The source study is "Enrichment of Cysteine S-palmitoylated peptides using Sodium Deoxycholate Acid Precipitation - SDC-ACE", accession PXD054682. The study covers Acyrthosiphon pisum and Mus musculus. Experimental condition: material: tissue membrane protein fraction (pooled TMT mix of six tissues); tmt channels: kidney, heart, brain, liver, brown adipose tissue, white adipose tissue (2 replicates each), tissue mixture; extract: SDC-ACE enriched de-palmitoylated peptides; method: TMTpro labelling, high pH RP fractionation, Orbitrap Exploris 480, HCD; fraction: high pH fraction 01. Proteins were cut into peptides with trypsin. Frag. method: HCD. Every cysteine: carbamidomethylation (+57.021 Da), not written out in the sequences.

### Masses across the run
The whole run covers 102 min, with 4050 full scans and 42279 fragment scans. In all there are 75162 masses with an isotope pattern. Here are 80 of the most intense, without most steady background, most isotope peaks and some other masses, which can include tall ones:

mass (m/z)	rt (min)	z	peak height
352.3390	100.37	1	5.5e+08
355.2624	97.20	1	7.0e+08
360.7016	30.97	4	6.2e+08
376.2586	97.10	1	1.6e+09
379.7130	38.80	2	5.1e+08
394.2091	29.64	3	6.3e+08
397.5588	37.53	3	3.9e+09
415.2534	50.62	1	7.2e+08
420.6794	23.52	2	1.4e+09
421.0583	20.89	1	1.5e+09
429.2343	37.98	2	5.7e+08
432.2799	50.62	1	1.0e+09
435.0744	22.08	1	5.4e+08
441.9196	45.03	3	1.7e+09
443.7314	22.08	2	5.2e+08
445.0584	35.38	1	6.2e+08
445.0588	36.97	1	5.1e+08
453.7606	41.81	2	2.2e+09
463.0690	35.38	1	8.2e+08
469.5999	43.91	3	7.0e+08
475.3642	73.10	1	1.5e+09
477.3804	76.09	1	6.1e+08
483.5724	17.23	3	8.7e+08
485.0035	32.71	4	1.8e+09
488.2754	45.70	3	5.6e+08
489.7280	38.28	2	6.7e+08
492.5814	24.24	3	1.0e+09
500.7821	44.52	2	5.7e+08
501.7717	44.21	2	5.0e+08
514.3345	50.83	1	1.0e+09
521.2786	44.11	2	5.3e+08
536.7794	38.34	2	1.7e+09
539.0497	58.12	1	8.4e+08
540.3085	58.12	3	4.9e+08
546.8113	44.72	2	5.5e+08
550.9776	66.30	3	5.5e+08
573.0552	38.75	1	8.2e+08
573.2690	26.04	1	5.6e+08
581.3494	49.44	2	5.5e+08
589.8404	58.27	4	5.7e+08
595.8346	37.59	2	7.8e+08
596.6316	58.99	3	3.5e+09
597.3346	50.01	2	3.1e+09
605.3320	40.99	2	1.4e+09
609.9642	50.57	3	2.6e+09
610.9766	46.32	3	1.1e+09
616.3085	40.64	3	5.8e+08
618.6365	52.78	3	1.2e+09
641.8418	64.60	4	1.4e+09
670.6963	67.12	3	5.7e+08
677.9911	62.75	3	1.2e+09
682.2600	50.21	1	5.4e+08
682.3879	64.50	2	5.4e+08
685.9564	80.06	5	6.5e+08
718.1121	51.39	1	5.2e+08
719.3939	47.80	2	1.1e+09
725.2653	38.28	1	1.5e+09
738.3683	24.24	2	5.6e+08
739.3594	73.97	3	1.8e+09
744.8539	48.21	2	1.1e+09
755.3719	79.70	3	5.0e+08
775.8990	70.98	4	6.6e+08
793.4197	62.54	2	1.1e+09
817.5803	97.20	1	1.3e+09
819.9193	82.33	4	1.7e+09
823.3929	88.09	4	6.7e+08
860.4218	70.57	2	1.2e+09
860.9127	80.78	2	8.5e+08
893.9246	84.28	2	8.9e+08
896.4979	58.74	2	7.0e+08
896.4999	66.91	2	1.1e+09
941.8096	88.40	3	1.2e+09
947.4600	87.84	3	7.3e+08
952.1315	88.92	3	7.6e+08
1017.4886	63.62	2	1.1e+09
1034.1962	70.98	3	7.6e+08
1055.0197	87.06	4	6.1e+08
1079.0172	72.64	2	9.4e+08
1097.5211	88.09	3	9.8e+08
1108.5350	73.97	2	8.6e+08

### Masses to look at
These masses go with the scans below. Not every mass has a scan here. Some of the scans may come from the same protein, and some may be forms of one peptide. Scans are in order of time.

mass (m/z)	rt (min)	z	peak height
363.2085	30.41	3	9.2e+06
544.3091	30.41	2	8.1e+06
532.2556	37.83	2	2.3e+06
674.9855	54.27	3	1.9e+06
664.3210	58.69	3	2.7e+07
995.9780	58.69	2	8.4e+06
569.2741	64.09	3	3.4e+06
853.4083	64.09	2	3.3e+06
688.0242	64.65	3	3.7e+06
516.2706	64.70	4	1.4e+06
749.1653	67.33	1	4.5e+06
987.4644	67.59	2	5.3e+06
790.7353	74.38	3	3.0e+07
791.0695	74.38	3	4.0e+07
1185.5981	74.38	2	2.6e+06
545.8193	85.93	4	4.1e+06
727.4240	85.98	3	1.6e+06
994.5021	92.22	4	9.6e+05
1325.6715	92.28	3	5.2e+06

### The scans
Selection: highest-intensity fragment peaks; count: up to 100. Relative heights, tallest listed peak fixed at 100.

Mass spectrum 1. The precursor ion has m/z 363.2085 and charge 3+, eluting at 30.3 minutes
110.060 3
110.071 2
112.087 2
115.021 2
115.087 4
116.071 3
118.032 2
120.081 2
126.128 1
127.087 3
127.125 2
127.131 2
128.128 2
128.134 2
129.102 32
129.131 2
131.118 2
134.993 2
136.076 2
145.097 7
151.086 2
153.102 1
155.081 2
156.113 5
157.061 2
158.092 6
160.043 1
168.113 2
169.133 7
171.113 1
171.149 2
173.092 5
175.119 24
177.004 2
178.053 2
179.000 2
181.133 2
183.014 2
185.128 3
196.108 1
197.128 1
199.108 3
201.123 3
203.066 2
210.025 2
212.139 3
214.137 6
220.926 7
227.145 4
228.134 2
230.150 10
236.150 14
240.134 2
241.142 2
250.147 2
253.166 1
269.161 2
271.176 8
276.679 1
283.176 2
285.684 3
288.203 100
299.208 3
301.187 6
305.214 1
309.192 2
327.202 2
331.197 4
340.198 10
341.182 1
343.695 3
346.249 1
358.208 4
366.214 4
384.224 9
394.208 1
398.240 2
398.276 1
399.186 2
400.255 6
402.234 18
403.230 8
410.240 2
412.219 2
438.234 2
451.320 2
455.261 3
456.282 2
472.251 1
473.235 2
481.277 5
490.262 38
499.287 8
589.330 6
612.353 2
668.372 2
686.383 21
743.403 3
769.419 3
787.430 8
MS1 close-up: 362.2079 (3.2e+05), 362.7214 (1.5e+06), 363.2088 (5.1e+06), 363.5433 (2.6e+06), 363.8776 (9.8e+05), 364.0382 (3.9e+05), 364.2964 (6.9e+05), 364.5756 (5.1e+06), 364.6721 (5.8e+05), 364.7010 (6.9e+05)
Annotated peaks:
175.119	y1
288.203	y2
403.230	y3
490.262	y4
589.330	y5
686.383	y6
343.695	y6++
787.430	y7
173.092	b2
301.187	b3
402.234	b4
499.287	b5
250.147	b5++
158.092	y1-NH3
271.176	y2-NH3
472.251	y4-H2O
473.235	y4-NH3
769.419	y7-H2O
155.081	b2-H2O
283.176	b3-H2O
384.224	b4-H2O
481.277	b5-H2O
241.142	b5-H2O++
145.097	a2
169.133	PV-CO internal
171.113	TP-CO internal
197.128	PV internal
199.108	TP internal
203.066	SD internal
212.139	TK-H2O internal
230.150	TK internal
309.192	KTP-H2O internal
327.202	KTP internal
331.197	TKT internal
399.186	PVSD internal
112.087	imm. R-NH3
Candidate: ATKTPVSDLR
Reliability: very strong
Protein: Titin (Ttn, A2ASS6)

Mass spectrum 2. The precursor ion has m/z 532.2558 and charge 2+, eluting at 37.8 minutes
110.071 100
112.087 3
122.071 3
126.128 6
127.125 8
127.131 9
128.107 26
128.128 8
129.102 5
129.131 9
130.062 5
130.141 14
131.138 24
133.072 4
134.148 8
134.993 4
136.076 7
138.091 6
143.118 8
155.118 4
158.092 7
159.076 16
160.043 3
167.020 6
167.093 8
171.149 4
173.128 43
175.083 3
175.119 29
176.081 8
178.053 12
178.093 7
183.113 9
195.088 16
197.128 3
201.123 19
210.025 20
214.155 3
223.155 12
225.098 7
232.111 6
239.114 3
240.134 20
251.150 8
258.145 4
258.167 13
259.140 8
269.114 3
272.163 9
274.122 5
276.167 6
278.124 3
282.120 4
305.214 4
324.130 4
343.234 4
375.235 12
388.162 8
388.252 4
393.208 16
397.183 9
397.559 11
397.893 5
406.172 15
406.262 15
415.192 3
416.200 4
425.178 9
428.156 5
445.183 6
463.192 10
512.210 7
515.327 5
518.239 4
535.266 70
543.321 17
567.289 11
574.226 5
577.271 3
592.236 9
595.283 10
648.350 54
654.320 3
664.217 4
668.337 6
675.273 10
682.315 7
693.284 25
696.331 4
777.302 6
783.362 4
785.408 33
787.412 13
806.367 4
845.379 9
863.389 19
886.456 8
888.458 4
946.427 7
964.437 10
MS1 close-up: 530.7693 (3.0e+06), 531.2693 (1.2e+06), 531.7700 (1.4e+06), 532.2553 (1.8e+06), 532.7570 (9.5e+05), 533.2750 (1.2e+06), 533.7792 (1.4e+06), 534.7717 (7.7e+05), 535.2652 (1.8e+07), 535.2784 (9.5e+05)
Annotated peaks:
269.114	y2
406.172	y3
463.192	y4
592.236	y5
693.284	y6
806.367	y7
863.389	y8
964.437	y9
201.123	b2
258.145	b3
388.162	y3-H2O
445.183	y4-H2O
574.226	y5-H2O
675.273	y6-H2O
845.379	y8-H2O
946.427	y9-H2O
183.113	b2-H2O
240.134	b3-H2O
173.128	a2
272.163	TGL internal
282.120	GHS internal
324.130	EGH internal
425.178	TEGH internal
110.071	imm. H
136.076	imm. Y
Candidate: VTGLTEGHSY
Reliability: very strong
Protein: Titin (Ttn, A2ASS6)

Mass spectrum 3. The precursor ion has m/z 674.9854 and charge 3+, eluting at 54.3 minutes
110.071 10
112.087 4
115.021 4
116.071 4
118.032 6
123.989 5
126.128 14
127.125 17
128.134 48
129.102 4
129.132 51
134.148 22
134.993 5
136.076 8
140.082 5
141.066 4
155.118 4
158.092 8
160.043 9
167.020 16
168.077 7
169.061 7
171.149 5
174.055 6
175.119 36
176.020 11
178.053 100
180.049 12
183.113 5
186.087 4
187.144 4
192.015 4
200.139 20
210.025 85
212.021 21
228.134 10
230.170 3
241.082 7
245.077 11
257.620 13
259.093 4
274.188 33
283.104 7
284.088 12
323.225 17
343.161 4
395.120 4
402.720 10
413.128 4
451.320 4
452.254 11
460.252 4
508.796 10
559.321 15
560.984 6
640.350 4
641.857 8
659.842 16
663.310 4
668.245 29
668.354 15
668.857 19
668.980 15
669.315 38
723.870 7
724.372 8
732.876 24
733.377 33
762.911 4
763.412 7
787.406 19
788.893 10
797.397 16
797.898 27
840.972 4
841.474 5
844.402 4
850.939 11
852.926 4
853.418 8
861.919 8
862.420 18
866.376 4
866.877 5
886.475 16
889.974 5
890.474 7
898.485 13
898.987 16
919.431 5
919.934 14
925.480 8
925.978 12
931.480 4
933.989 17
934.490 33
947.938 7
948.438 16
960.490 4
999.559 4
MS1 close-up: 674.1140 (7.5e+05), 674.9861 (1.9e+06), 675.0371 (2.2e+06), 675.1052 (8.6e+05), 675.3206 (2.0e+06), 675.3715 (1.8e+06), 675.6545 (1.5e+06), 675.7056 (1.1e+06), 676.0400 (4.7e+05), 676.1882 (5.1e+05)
Annotated peaks:
175.119	y1
274.188	y2
460.252	y4
402.720	y7++
452.254	y8++
508.796	y9++
559.321	y10++
668.354	y11++
732.876	y12++
797.397	y13++
861.919	y14++
919.431	y15++
947.938	y16++
186.087	b2
787.406	y7-NH3
886.475	y8-NH3
999.559	y9-NH3
659.842	y11-NH3++
723.870	y12-H2O++
168.077	b2-H2O
169.061	b2-NH3
283.104	b3-H2O
284.088	b3-NH3
413.128	b4-NH3
866.376	b15-H2O++
866.877	b15-NH3++
158.092	a2
668.980	parent-H2O+++
669.315	parent-NH3+++
112.087	imm. R-NH3
668.857	y11++ 13C
724.372	y12-H2O++ 13C
733.377	y12++ 13C
797.898	y13++ 13C
Candidate: QGDEEEW(+31.99)TIVSTRGEVR
Reliability: strong
Protein: Titin (Ttn, A2ASS6)

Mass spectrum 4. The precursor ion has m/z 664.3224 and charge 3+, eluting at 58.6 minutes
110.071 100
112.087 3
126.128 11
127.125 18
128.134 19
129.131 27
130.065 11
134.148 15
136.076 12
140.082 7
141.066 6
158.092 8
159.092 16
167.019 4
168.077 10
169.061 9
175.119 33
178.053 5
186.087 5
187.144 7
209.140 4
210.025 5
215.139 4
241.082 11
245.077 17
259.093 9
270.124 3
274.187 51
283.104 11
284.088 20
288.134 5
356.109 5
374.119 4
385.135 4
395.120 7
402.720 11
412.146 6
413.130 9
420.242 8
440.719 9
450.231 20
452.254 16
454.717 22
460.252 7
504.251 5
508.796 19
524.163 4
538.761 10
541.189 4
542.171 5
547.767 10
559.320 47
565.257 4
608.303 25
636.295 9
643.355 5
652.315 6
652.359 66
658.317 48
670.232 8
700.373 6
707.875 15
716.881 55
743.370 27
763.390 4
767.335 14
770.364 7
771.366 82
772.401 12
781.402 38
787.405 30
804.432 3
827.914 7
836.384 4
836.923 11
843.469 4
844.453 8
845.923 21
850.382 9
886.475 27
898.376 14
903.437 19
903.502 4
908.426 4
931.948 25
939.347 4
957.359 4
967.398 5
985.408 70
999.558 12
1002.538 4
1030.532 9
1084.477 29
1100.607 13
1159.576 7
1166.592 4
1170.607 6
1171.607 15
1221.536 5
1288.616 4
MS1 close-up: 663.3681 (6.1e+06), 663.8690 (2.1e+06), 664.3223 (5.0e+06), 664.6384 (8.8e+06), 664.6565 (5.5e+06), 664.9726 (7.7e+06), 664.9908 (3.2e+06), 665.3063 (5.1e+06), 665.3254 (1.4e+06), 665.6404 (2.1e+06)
Relative to scan 3, the neutral mass is about 31.99 Da lighter. Shared peaks include scan 3's b2, y1, y2, y4, y7++, y8++, y9++ and y10++. Moved by the same mass, divided by the ion's charge: scan 3's y11++ to 652.359, y12++ to 716.881, y13++ to 781.402, y14++ to 845.923, y15++ to 903.437.
Annotated peaks:
175.119	y1
274.187	y2
460.252	y4
804.432	y7
402.720	y7++
903.502	y8
452.254	y8++
508.796	y9++
559.320	y10++
652.359	y11++
716.881	y12++
781.402	y13++
845.923	y14++
903.437	y15++
931.948	y16++
186.087	b2
700.373	y6-NH3
787.405	y7-NH3
886.475	y8-NH3
999.558	y9-NH3
1100.607	y10-NH3
643.355	y11-H2O++
707.875	y12-H2O++
772.401	y13-H2O++
836.923	y14-H2O++
168.077	b2-H2O
169.061	b2-NH3
283.104	b3-H2O
284.088	b3-NH3
412.146	b4-H2O
413.130	b4-NH3
541.189	b5-H2O
542.171	b5-NH3
670.232	b6-H2O
957.359	b8-H2O
850.382	b15-H2O++
158.092	a2
658.317	parent-H2O+++
187.144	TI-CO internal
215.139	TI internal
241.082	EE-H2O internal
245.077	DE internal
259.093	EE internal
270.124	WT-H2O internal
288.134	WT internal
356.109	DEE-H2O internal
374.119	DEE internal
112.087	imm. R-NH3
159.092	imm. W
Candidate: QGDEEEWTIVSTRGEVR
Reliability: very strong
Protein: Titin (Ttn, A2ASS6)

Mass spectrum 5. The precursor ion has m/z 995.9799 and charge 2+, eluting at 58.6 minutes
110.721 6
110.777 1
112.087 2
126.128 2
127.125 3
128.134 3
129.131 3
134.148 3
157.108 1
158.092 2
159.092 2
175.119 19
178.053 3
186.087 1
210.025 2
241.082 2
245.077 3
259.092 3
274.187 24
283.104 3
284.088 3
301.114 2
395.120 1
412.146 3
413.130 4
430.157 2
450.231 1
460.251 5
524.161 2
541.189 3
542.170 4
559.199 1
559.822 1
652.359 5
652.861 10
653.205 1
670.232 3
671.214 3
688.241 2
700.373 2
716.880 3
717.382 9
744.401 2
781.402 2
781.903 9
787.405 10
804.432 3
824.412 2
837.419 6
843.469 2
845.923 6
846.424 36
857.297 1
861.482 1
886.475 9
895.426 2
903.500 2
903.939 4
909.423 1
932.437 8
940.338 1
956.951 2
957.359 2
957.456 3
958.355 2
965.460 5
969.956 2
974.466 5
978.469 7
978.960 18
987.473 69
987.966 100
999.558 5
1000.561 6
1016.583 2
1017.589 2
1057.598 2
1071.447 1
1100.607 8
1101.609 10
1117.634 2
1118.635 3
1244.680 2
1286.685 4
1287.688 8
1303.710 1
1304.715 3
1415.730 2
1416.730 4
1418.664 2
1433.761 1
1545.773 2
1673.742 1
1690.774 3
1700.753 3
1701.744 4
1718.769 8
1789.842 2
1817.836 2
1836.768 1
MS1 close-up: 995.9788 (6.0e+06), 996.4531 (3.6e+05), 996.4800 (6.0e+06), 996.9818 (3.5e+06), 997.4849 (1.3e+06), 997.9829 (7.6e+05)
The same neutral mass as scan 4, in a different charge state and at about the same time. Recurring here: that scan's y2, y4, y7, y8, y11++, y12++, y13++ and y14++.
Annotated peaks:
175.119	y1
274.187	y2
460.251	y4
804.432	y7
903.500	y8
1016.583	y9
1117.634	y10
1303.710	y11
652.359	y11++
716.880	y12++
781.402	y13++
845.923	y14++
186.087	b2
301.114	b3
430.157	b4
559.199	b5
688.241	b6
157.108	y1-H2O
700.373	y6-NH3
787.405	y7-NH3
886.475	y8-NH3
999.558	y9-NH3
1100.607	y10-NH3
1286.685	y11-NH3
1415.730	y12-NH3
283.104	b3-H2O
284.088	b3-NH3
412.146	b4-H2O
413.130	b4-NH3
541.189	b5-H2O
542.170	b5-NH3
670.232	b6-H2O
671.214	b6-NH3
857.297	b7-NH3
957.359	b8-H2O
1700.753	b15-NH3
158.092	a2
241.082	EE-H2O internal
245.077	DE internal
259.092	EE internal
112.087	imm. R-NH3
159.092	imm. W
1000.561	y9-NH3 13C
1017.589	y9 13C
1101.609	y10-NH3 13C
1701.744	b15-NH3 13C
Candidate: QGDEEEWTIVSTRGEVR
Reliability: very strong
Protein: Titin (Ttn, A2ASS6)

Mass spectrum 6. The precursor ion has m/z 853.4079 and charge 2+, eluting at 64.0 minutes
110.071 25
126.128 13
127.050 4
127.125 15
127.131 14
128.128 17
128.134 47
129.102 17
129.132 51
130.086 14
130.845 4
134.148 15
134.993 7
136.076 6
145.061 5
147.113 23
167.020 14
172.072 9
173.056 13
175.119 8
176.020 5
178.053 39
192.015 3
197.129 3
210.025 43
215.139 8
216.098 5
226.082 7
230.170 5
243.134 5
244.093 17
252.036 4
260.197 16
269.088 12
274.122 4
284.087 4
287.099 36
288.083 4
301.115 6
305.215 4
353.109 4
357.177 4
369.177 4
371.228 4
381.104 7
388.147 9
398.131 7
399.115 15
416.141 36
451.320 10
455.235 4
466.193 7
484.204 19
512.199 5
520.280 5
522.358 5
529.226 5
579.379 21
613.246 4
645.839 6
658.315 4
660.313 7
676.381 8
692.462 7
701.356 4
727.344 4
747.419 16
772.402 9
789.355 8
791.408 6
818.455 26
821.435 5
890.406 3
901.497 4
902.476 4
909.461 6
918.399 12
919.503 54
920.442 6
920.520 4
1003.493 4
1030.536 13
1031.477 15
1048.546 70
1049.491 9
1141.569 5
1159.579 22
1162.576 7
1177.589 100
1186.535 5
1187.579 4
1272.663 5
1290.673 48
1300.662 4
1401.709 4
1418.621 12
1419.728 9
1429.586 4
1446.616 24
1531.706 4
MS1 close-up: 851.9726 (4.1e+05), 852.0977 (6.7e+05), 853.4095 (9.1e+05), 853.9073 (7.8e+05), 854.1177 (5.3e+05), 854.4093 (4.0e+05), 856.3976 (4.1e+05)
Annotated peaks:
147.113	y1
260.197	y2
520.280	y4
676.381	y5
747.419	y6
818.455	y7
919.503	y8
1048.546	y9
1177.589	y10
1290.673	y11
645.839	y11++
1419.728	y12
173.056	b2
287.099	b3
416.141	b4
529.226	b5
1186.535	b11
1446.616	b13
129.102	y1-H2O
130.086	y1-NH3
371.228	y3-H2O
901.497	y8-H2O
902.476	y8-NH3
1030.536	y9-H2O
1159.579	y10-H2O
1272.663	y11-H2O
1401.709	y12-H2O
701.356	y12-H2O++
269.088	b3-H2O
398.131	b4-H2O
399.115	b4-NH3
512.199	b5-NH3
1429.586	b13-NH3
145.061	a2
388.147	a4
1418.621	a13
172.072	GN internal
215.139	EL-CO internal
216.098	NE-CO internal
226.082	NE-H2O internal
243.134	EL internal
244.093	NE internal
301.115	GNE internal
357.177	NEL internal
Candidate: DGNELEETAARMEIK
Reliability: very strong
Protein: Titin (Ttn, A2ASS6)

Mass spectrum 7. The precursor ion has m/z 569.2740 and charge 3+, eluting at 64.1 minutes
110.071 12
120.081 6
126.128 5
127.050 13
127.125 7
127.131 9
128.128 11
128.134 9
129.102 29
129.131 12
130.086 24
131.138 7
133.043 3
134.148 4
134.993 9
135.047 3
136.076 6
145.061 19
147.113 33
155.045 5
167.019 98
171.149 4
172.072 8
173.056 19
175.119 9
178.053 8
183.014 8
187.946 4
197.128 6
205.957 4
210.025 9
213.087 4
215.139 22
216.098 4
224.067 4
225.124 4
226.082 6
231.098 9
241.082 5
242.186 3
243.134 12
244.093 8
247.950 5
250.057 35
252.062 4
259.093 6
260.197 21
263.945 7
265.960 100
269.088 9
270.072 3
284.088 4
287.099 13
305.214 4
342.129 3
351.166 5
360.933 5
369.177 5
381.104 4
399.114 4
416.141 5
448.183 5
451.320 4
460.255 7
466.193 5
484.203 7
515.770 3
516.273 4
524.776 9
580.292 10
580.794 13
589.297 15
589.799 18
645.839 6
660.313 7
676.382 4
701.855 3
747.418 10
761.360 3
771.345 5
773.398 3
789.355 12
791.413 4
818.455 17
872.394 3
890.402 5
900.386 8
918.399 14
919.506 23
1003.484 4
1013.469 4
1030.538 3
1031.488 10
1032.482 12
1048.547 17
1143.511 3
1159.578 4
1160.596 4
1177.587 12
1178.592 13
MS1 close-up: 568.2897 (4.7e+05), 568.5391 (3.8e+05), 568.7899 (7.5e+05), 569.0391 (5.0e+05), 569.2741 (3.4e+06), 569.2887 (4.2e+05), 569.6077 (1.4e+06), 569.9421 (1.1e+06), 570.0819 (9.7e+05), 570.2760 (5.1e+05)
Same neutral mass as scan 6, at another charge and at about the same time. Shared peaks include that scan's y2, y5, y6, y7, y8, y9, y10 and y11++.
Annotated peaks:
147.113	y1
260.197	y2
676.382	y5
747.418	y6
818.455	y7
919.506	y8
460.255	y8++
1048.547	y9
524.776	y9++
1177.587	y10
589.297	y10++
645.839	y11++
173.056	b2
287.099	b3
416.141	b4
129.102	y1-H2O
130.086	y1-NH3
242.186	y2-H2O
1030.538	y9-H2O
515.770	y9-H2O++
1159.578	y10-H2O
580.292	y10-H2O++
155.045	b2-H2O
269.088	b3-H2O
270.072	b3-NH3
399.114	b4-NH3
771.345	b14-H2O++
145.061	a2
580.794	y10-H2O++ 13C
589.799	y10++ 13C
1178.592	y10 13C
Candidate: DGNELEETAARMEIK
Reliability: very strong
Protein: Titin (Ttn, A2ASS6)

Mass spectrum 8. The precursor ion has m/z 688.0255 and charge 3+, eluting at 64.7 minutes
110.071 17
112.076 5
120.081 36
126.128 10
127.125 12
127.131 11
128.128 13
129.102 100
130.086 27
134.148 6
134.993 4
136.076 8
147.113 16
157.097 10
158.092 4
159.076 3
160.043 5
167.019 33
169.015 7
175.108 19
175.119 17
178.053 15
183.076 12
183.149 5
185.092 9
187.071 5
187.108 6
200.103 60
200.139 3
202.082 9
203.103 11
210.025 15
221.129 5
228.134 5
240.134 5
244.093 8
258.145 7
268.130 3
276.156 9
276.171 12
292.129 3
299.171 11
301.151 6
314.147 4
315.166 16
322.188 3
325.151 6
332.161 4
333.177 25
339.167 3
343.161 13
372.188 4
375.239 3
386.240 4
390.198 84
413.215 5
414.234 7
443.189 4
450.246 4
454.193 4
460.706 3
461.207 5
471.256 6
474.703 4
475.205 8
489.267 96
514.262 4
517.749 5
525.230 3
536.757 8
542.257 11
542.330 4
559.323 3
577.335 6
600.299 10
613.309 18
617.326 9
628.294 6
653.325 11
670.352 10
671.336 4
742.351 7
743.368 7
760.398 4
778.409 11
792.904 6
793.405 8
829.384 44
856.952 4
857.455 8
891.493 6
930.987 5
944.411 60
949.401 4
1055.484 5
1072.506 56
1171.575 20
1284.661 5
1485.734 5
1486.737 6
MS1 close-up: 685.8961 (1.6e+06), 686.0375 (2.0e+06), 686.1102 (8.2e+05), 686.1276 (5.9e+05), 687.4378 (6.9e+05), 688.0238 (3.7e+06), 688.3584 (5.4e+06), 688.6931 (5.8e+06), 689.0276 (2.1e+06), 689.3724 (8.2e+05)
Annotated peaks:
175.119	y1
322.188	y2
450.246	y3
613.309	y4
742.351	y5
829.384	y6
944.411	y7
1072.506	y8
536.757	y8++
1171.575	y9
1284.661	y10
1485.734	y12
743.368	y12++
792.904	y13++
856.952	y14++
203.103	b2
577.335	b5
778.409	b7
891.493	b8
158.092	y1-NH3
1055.484	y8-NH3
185.092	b2-H2O
332.161	b3-H2O
559.323	b5-H2O
760.398	b7-H2O
175.108	a2
301.151	VSN internal
315.166	SNL internal
375.239	FKV internal
414.234	VSNL internal
120.081	imm. F
136.076	imm. Y
793.405	y13++ 13C
857.455	y14++ 13C
1486.737	y12 13C
Candidate: TTFKVSNLVKDSEYQFR
Reliability: very strong
Protein: Titin (Ttn, A2ASS6)

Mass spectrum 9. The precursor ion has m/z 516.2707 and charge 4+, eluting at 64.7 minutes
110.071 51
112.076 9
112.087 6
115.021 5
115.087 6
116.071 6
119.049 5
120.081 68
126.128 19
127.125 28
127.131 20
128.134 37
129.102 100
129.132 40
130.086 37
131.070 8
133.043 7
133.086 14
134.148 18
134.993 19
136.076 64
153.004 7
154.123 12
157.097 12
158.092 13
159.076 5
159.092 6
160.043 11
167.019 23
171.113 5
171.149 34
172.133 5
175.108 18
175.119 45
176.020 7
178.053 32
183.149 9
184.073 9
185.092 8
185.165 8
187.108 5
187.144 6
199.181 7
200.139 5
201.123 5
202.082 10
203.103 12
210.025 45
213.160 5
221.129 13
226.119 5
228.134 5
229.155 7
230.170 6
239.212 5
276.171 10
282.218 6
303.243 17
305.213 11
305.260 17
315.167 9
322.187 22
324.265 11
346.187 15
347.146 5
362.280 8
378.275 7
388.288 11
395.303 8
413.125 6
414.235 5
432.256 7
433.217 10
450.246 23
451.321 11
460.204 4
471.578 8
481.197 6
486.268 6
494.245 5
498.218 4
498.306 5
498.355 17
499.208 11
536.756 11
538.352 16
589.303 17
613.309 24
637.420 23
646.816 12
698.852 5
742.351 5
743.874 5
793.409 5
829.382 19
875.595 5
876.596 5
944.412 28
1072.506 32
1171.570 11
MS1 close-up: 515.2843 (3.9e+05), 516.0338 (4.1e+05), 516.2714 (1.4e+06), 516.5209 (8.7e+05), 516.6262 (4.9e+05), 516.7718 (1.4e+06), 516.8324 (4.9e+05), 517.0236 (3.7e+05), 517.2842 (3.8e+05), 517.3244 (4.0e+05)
Same neutral mass as scan 8, at another charge and at about the same time. Shared peaks include scan 8's y3, y4, y5, y6, y7, y8, y8++ and y9.
Annotated peaks:
175.119	y1
322.187	y2
450.246	y3
613.309	y4
742.351	y5
829.382	y6
944.412	y7
1072.506	y8
536.756	y8++
1171.570	y9
203.103	b2
158.092	y1-NH3
433.217	y3-NH3
185.092	b2-H2O
175.108	a2
315.167	SNL internal
414.235	VSNL internal
460.204	KDSE internal
112.087	imm. R-NH3
120.081	imm. F
136.076	imm. Y
Candidate: TTFKVSNLVKDSEYQFR
Reliability: very strong
Protein: Titin (Ttn, A2ASS6)

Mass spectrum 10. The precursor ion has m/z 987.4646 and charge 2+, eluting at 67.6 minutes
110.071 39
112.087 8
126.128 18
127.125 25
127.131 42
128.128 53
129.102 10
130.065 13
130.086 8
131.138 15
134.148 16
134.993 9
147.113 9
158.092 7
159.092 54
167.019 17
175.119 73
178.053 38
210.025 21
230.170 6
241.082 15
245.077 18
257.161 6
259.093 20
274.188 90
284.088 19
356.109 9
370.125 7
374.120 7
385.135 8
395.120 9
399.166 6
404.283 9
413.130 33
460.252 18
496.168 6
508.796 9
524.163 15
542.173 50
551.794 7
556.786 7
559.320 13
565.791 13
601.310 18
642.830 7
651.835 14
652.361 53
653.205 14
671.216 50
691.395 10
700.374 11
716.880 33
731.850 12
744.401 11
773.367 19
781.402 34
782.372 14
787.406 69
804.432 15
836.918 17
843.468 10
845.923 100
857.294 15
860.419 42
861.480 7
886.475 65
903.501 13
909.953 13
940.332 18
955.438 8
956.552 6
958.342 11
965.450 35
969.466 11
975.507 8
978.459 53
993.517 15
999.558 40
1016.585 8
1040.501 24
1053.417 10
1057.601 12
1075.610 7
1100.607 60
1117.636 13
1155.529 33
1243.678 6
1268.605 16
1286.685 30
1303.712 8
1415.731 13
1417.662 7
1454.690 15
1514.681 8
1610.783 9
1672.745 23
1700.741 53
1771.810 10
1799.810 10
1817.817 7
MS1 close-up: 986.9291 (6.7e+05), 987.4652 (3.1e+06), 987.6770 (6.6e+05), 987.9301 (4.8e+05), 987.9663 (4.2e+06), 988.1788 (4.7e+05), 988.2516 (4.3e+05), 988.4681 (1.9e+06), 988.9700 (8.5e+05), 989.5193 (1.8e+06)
Against scan 5, the neutral mass is about 17.03 Da lighter. The peaks in common include scan 5's y8, y9, y10, y11, y11++, y12++, y13++ and y14++. Shifted by that mass: scan 5's b3 to 284.088, b4 to 413.130, b5 to 542.173, b6 to 671.216.
Annotated peaks:
175.119	y1
274.188	y2
460.252	y4
804.432	y7
903.501	y8
1016.585	y9
508.796	y9++
1117.636	y10
559.320	y10++
1303.712	y11
652.361	y11++
716.880	y12++
781.402	y13++
845.923	y14++
284.088	b3
413.130	b4
542.173	b5
671.216	b6
857.294	b7
958.342	b8
1514.681	b13
1700.741	b15
1799.810	b16
158.092	y1-NH3
257.161	y2-NH3
700.374	y6-NH3
787.406	y7-NH3
886.475	y8-NH3
999.558	y9-NH3
1100.607	y10-NH3
1286.685	y11-NH3
1415.731	y12-NH3
836.918	y14-H2O++
395.120	b4-H2O
524.163	b5-H2O
653.205	b6-H2O
940.332	b8-H2O
1053.417	b9-H2O
385.135	a4
1672.745	a15
1771.810	a16
978.459	parent-H2O++
241.082	EE-H2O internal
245.077	DE internal
259.093	EE internal
356.109	DEE-H2O internal
374.120	DEE internal
112.087	imm. R-NH3
159.092	imm. W
Candidate: (-17.03)-QGDEEEWTIVSTRGEVR
Reliability: very strong
Protein: Titin (Ttn, A2ASS6)

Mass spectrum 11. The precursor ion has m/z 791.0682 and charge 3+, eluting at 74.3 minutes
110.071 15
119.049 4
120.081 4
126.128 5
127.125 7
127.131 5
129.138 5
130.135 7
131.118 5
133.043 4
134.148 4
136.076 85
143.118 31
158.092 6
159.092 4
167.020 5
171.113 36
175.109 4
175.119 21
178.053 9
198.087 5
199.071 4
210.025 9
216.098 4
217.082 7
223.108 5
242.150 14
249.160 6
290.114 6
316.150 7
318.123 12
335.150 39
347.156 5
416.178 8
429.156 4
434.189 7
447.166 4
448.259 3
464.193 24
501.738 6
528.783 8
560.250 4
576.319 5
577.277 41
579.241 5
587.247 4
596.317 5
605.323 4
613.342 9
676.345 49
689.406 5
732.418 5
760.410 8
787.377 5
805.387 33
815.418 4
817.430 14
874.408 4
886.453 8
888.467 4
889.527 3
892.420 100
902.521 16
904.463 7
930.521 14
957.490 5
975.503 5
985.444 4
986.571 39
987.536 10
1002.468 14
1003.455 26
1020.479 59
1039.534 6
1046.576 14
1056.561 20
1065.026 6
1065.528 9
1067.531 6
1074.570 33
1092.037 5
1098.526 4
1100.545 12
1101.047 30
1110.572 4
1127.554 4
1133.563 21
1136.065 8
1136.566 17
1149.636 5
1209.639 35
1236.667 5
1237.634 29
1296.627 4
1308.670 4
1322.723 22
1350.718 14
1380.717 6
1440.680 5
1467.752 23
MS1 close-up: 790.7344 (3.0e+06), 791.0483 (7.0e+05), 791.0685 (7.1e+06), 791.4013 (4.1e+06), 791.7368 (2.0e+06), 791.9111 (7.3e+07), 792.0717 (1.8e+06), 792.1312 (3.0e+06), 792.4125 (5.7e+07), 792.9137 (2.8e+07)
Annotated peaks:
175.119	y1
335.150	y2
464.193	y3
577.277	y4
676.345	y5
805.387	y6
892.420	y7
1020.479	y8
1133.563	y9
1296.627	y10
1440.680	y12
957.490	y16++
1065.026	y18++
1100.545	y19++
1136.065	y20++
171.113	b2
242.150	b3
613.342	b6
760.410	b7
817.430	b8
930.521	b9
987.536	b10
1074.570	b11
1237.634	b12
1350.718	b13
158.092	y1-NH3
318.123	y2-NH3
447.166	y3-NH3
560.250	y4-NH3
787.377	y6-H2O
874.408	y7-H2O
1002.468	y8-H2O
1003.455	y8-NH3
501.738	y8-H2O++
1092.037	y19-NH3++
1127.554	y20-NH3++
596.317	b6-NH3
1056.561	b11-H2O
528.783	b11-H2O++
143.118	a2
732.418	a7
902.521	a9
1046.576	a11
1209.639	a12
1322.723	a13
198.087	TN-H2O internal
199.071	SE-H2O internal
216.098	TN internal
217.082	SE internal
316.150	SEV internal
120.081	imm. F
133.043	imm. C(cam)
136.076	imm. Y
1065.528	y18++ 13C
1101.047	y19++ 13C
1136.566	y20++ 13C
Candidate: VAATNRFGIGSYLQSEVIECR with an M+1 precursor
Reliability: very strong
Protein: Titin (Ttn, A2ASS6)

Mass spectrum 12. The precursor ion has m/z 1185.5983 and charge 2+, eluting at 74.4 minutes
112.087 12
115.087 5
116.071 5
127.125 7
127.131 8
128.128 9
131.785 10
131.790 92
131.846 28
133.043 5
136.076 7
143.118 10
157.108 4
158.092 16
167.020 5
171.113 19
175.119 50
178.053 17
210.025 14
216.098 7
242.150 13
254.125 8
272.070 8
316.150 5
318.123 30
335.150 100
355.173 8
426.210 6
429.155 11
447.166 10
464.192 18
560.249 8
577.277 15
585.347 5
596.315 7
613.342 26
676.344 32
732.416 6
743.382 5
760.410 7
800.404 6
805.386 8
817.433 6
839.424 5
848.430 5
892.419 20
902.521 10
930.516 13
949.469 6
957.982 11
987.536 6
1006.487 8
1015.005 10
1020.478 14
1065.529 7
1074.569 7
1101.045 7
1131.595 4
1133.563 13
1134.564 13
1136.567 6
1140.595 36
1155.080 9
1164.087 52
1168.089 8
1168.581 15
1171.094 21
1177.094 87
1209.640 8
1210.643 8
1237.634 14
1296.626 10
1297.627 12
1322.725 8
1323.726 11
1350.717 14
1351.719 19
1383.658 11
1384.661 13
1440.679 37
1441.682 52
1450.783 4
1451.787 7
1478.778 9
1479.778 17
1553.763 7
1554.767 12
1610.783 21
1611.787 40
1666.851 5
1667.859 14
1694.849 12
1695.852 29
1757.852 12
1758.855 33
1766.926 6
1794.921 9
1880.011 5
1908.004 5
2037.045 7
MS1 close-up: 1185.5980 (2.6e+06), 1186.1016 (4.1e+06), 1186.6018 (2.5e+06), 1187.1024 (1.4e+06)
Annotated peaks:
175.119	y1
335.150	y2
464.192	y3
577.277	y4
676.344	y5
805.386	y6
892.419	y7
1020.478	y8
1133.563	y9
1296.626	y10
1383.658	y11
1440.679	y12
1553.763	y13
1610.783	y14
1757.852	y15
171.113	b2
242.150	b3
613.342	b6
760.410	b7
817.433	b8
930.516	b9
987.536	b10
1074.569	b11
1237.634	b12
1350.717	b13
1478.778	b14
1694.849	b16
157.108	y1-H2O
158.092	y1-NH3
318.123	y2-NH3
447.166	y3-NH3
560.249	y4-NH3
596.315	b6-NH3
743.382	b7-NH3
800.404	b8-NH3
143.118	a2
585.347	a6
732.416	a7
902.521	a9
1209.640	a12
1322.725	a13
1450.783	a14
1666.851	a16
1177.094	parent-NH3++
216.098	TN internal
316.150	SEV internal
112.087	imm. R-NH3
133.043	imm. C(cam)
136.076	imm. Y
1134.564	y9 13C
1210.643	a12 13C
1297.627	y10 13C
1323.726	a13 13C
1351.719	b13 13C
1384.661	y11 13C
1441.682	y12 13C
1451.787	a14 13C
1611.787	y14 13C
Candidate: VAATNRFGIGSYLQSEVIECR
Reliability: very strong
Protein: Titin (Ttn, A2ASS6)

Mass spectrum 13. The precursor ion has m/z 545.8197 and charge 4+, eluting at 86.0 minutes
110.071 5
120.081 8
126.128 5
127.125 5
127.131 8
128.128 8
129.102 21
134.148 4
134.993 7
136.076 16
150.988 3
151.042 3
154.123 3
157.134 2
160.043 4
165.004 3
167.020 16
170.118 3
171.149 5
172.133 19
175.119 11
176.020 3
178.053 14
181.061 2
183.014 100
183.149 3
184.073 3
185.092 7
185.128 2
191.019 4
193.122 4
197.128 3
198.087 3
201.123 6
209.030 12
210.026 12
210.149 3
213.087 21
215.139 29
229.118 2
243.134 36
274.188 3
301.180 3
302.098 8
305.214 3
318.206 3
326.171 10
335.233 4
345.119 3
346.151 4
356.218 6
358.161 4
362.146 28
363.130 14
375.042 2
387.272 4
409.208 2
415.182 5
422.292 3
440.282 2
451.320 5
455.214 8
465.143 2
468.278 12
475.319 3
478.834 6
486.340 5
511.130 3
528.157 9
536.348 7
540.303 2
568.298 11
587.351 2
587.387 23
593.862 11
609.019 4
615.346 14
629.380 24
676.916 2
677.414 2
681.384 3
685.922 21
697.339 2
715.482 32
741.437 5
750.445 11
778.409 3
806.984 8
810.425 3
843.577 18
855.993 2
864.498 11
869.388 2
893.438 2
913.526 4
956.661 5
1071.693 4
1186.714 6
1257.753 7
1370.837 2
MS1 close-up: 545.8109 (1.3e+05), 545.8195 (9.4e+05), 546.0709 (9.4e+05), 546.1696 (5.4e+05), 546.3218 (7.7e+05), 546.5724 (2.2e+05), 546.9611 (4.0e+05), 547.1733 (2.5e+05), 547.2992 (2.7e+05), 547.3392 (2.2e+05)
Annotated peaks:
175.119	y1
274.188	y2
387.272	y3
486.340	y4
587.387	y5
715.482	y6
843.577	y7
422.292	y7++
956.661	y8
478.834	y8++
1071.693	y9
536.348	y9++
1186.714	y10
593.862	y10++
1257.753	y11
629.380	y11++
1370.837	y12
685.922	y12++
750.445	y13++
806.984	y14++
864.498	y15++
609.019	y16+++
243.134	b2
356.218	b3
568.298	b5
681.384	b6
810.425	b7
676.916	y12-H2O++
677.414	y12-NH3++
741.437	y13-H2O++
855.993	y15-NH3++
215.139	a2
540.303	a5
302.098	ADD internal
326.171	IPD internal
358.161	DLE internal
415.182	LADD internal
455.214	EIPD internal
Candidate: LEIPDLELADDLKKTVIVR
Reliability: very strong
Protein: Titin (Ttn, A2ASS6)

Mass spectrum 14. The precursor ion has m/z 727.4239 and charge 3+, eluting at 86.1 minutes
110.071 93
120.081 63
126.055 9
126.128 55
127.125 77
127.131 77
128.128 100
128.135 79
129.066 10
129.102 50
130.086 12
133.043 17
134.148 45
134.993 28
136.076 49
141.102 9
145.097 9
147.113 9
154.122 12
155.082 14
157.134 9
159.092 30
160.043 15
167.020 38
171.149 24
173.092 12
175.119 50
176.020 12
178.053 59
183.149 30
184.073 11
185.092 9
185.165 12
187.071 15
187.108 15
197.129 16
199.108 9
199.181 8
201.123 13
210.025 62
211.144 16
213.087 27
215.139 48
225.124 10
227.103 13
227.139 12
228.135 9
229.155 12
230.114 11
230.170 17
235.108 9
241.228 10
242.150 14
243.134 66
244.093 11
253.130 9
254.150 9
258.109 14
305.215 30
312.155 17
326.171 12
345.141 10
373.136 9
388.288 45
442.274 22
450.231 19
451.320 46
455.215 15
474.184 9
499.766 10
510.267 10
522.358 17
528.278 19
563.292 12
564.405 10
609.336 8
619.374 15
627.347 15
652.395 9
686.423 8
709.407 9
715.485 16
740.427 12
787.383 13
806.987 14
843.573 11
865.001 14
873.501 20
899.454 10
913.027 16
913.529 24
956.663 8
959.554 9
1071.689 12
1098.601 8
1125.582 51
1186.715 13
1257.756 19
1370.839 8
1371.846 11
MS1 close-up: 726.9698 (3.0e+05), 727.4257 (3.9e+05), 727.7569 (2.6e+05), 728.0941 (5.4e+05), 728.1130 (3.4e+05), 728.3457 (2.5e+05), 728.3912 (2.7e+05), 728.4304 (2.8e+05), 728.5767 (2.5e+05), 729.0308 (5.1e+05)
Same neutral mass as scan 13, in a different charge state and at about the same time. Shared peaks include that scan's y6, y7, y8, y9, y10, y11, y12 and y14++.
Annotated peaks:
175.119	y1
715.485	y6
843.573	y7
956.663	y8
1071.689	y9
1186.715	y10
1257.756	y11
1370.839	y12
806.987	y14++
913.027	y16++
243.134	b2
225.124	b2-H2O
215.139	a2
913.529	y16++ 13C
1371.846	y12 13C
Candidate: LEIPDLELADDLKKTVIVR
Reliability: strong
Protein: Titin (Ttn, A2ASS6)

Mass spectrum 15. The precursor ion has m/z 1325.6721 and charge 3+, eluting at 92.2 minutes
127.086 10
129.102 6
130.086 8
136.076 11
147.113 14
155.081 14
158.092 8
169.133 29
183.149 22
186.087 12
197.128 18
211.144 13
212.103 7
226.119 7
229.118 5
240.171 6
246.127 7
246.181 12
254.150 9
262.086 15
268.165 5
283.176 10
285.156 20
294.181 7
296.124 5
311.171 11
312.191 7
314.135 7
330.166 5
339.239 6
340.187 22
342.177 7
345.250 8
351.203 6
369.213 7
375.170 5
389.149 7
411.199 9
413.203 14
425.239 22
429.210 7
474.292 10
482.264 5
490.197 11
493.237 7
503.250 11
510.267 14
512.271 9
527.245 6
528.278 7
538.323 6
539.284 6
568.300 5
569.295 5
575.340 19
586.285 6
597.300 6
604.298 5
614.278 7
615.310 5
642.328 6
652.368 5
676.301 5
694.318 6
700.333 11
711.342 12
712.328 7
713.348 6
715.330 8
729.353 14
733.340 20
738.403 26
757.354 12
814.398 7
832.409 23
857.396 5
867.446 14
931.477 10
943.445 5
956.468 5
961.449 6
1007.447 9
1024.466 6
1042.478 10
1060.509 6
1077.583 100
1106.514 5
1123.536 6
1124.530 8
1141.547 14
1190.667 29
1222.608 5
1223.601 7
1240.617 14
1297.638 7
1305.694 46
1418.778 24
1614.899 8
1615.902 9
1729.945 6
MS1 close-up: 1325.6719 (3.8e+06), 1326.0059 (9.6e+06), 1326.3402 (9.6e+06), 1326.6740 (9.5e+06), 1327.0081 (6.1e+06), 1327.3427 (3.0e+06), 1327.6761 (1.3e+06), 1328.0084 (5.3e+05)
Annotated peaks:
147.113	y1
246.181	y2
345.250	y3
474.292	y4
575.340	y5
738.403	y6
867.446	y7
1077.583	y9
1190.667	y10
1305.694	y11
1418.778	y12
1614.899	y14
186.087	b2
285.156	b3
342.177	b4
429.210	b5
528.278	b6
615.310	b7
729.353	b8
1042.478	b11
1141.547	b12
1240.617	b13
1297.638	b14
129.102	y1-H2O
130.086	y1-NH3
411.199	b5-H2O
510.267	b6-H2O
597.300	b7-H2O
711.342	b8-H2O
712.328	b8-NH3
1024.466	b11-H2O
1123.536	b12-H2O
1124.530	b12-NH3
1222.608	b13-H2O
1223.601	b13-NH3
158.092	a2
127.086	GP-CO internal
155.081	GP internal
169.133	PV-CO internal
183.149	PI-CO internal
197.128	PV internal
211.144	PI internal
212.103	NP internal
229.118	EV internal
254.150	VGP internal
262.086	TC internal
268.165	GPI internal
294.181	PIT-H2O internal
296.124	PSE-H2O internal
311.171	GGPV internal
312.191	PIT internal
314.135	PSE internal
330.166	TEV internal
340.187	PLE internal
369.213	GPIT internal
375.170	ITC internal
389.149	CID internal
413.203	PSEV internal
425.239	PVID internal
490.197	TCID internal
503.250	PLEY internal
512.271	PSEVV internal
538.323	PVIDL internal
569.295	PSEVVG internal
604.298	PLEYT internal
700.333	PITCID internal
733.340	PLEYTE internal
136.076	imm. Y
1615.902	y14 13C
Candidate: NAVGSVSNPSEVVGPITCIDSYGGPVIDLPLEYTEVVK
Reliability: very strong
Protein: Titin (Ttn, A2ASS6)

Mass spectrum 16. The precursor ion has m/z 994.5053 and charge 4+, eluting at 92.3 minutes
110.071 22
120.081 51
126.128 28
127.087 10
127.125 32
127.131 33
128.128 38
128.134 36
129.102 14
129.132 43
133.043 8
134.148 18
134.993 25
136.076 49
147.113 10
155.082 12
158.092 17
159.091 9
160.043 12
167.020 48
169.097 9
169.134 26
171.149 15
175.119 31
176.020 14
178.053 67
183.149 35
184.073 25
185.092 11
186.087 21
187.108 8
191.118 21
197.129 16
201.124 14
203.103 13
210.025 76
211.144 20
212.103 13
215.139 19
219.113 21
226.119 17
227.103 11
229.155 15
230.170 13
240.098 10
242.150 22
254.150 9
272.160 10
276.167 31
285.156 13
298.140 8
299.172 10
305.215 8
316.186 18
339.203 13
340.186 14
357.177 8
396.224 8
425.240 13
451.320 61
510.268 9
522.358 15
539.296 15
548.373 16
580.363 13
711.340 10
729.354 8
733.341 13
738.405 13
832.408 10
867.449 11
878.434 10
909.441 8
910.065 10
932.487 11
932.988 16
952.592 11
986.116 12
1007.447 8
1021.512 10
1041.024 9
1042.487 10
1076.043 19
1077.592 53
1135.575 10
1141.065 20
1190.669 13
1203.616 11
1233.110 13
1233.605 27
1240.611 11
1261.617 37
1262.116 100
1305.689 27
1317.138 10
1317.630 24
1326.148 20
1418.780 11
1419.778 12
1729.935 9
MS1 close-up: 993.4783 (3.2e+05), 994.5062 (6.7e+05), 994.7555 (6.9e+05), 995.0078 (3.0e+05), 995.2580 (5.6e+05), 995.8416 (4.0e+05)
The same neutral mass as scan 15, in a different charge state and at about the same time. The peaks in common include scan 15's b13, y1, y6, y7, y9, y10, y11 and y12.
Annotated peaks:
147.113	y1
738.405	y6
867.449	y7
1077.592	y9
539.296	y9++
1190.669	y10
1305.689	y11
1418.780	y12
186.087	b2
285.156	b3
729.354	b8
1042.487	b11
1240.611	b13
129.102	y1-H2O
229.155	y2-NH3
510.268	b6-H2O
711.340	b8-H2O
158.092	a2
133.043	imm. C(cam)
136.076	imm. Y
1419.778	y12 13C
Candidate: NAVGSVSNPSEVVGPITCIDSYGGPVIDLPLEYTEVVK
Reliability: strong
Protein: Titin (Ttn, A2ASS6)

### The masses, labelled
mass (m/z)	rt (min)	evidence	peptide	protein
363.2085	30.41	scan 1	ATKTPVSDLR	Ttn
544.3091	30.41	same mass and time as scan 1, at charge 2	ATKTPVSDLR	Ttn
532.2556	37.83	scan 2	VTGLTEGHSY	Ttn
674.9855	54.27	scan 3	QGDEEEW(+31.99)TIVSTRGEVR	Ttn
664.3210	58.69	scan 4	QGDEEEWTIVSTRGEVR	Ttn
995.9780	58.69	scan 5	QGDEEEWTIVSTRGEVR	Ttn
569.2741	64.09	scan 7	DGNELEETAARMEIK	Ttn
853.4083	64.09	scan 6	DGNELEETAARMEIK	Ttn
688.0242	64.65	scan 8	TTFKVSNLVKDSEYQFR	Ttn
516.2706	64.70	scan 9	TTFKVSNLVKDSEYQFR	Ttn
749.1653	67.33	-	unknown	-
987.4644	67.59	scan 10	(-17.03)-QGDEEEWTIVSTRGEVR	Ttn
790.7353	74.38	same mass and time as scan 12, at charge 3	VAATNRFGIGSYLQSEVIECR	Ttn
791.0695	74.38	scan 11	VAATNRFGIGSYLQSEVIECR with an M+1 precursor	Ttn
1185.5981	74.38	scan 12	VAATNRFGIGSYLQSEVIECR	Ttn
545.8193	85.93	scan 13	LEIPDLELADDLKKTVIVR	Ttn
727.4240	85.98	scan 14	LEIPDLELADDLKKTVIVR	Ttn
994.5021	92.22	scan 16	NAVGSVSNPSEVVGPITCIDSYGGPVIDLPLEYTEVVK	Ttn
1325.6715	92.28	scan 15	NAVGSVSNPSEVVGPITCIDSYGGPVIDLPLEYTEVVK	Ttn

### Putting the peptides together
- Scans 1, 2, 3, 4, 5, 6, 7, 8, 9, 10, 11, 12, 13, 14, 15 and 16: 8 peptides of Titin (Ttn, A2ASS6). These scans cover residues 22410-22419, 26533-26547, 26752-26761, 28635-28672, 28996-29012, 29503-29519, 31230-31248 and 31695-31715 of its 35213 residues.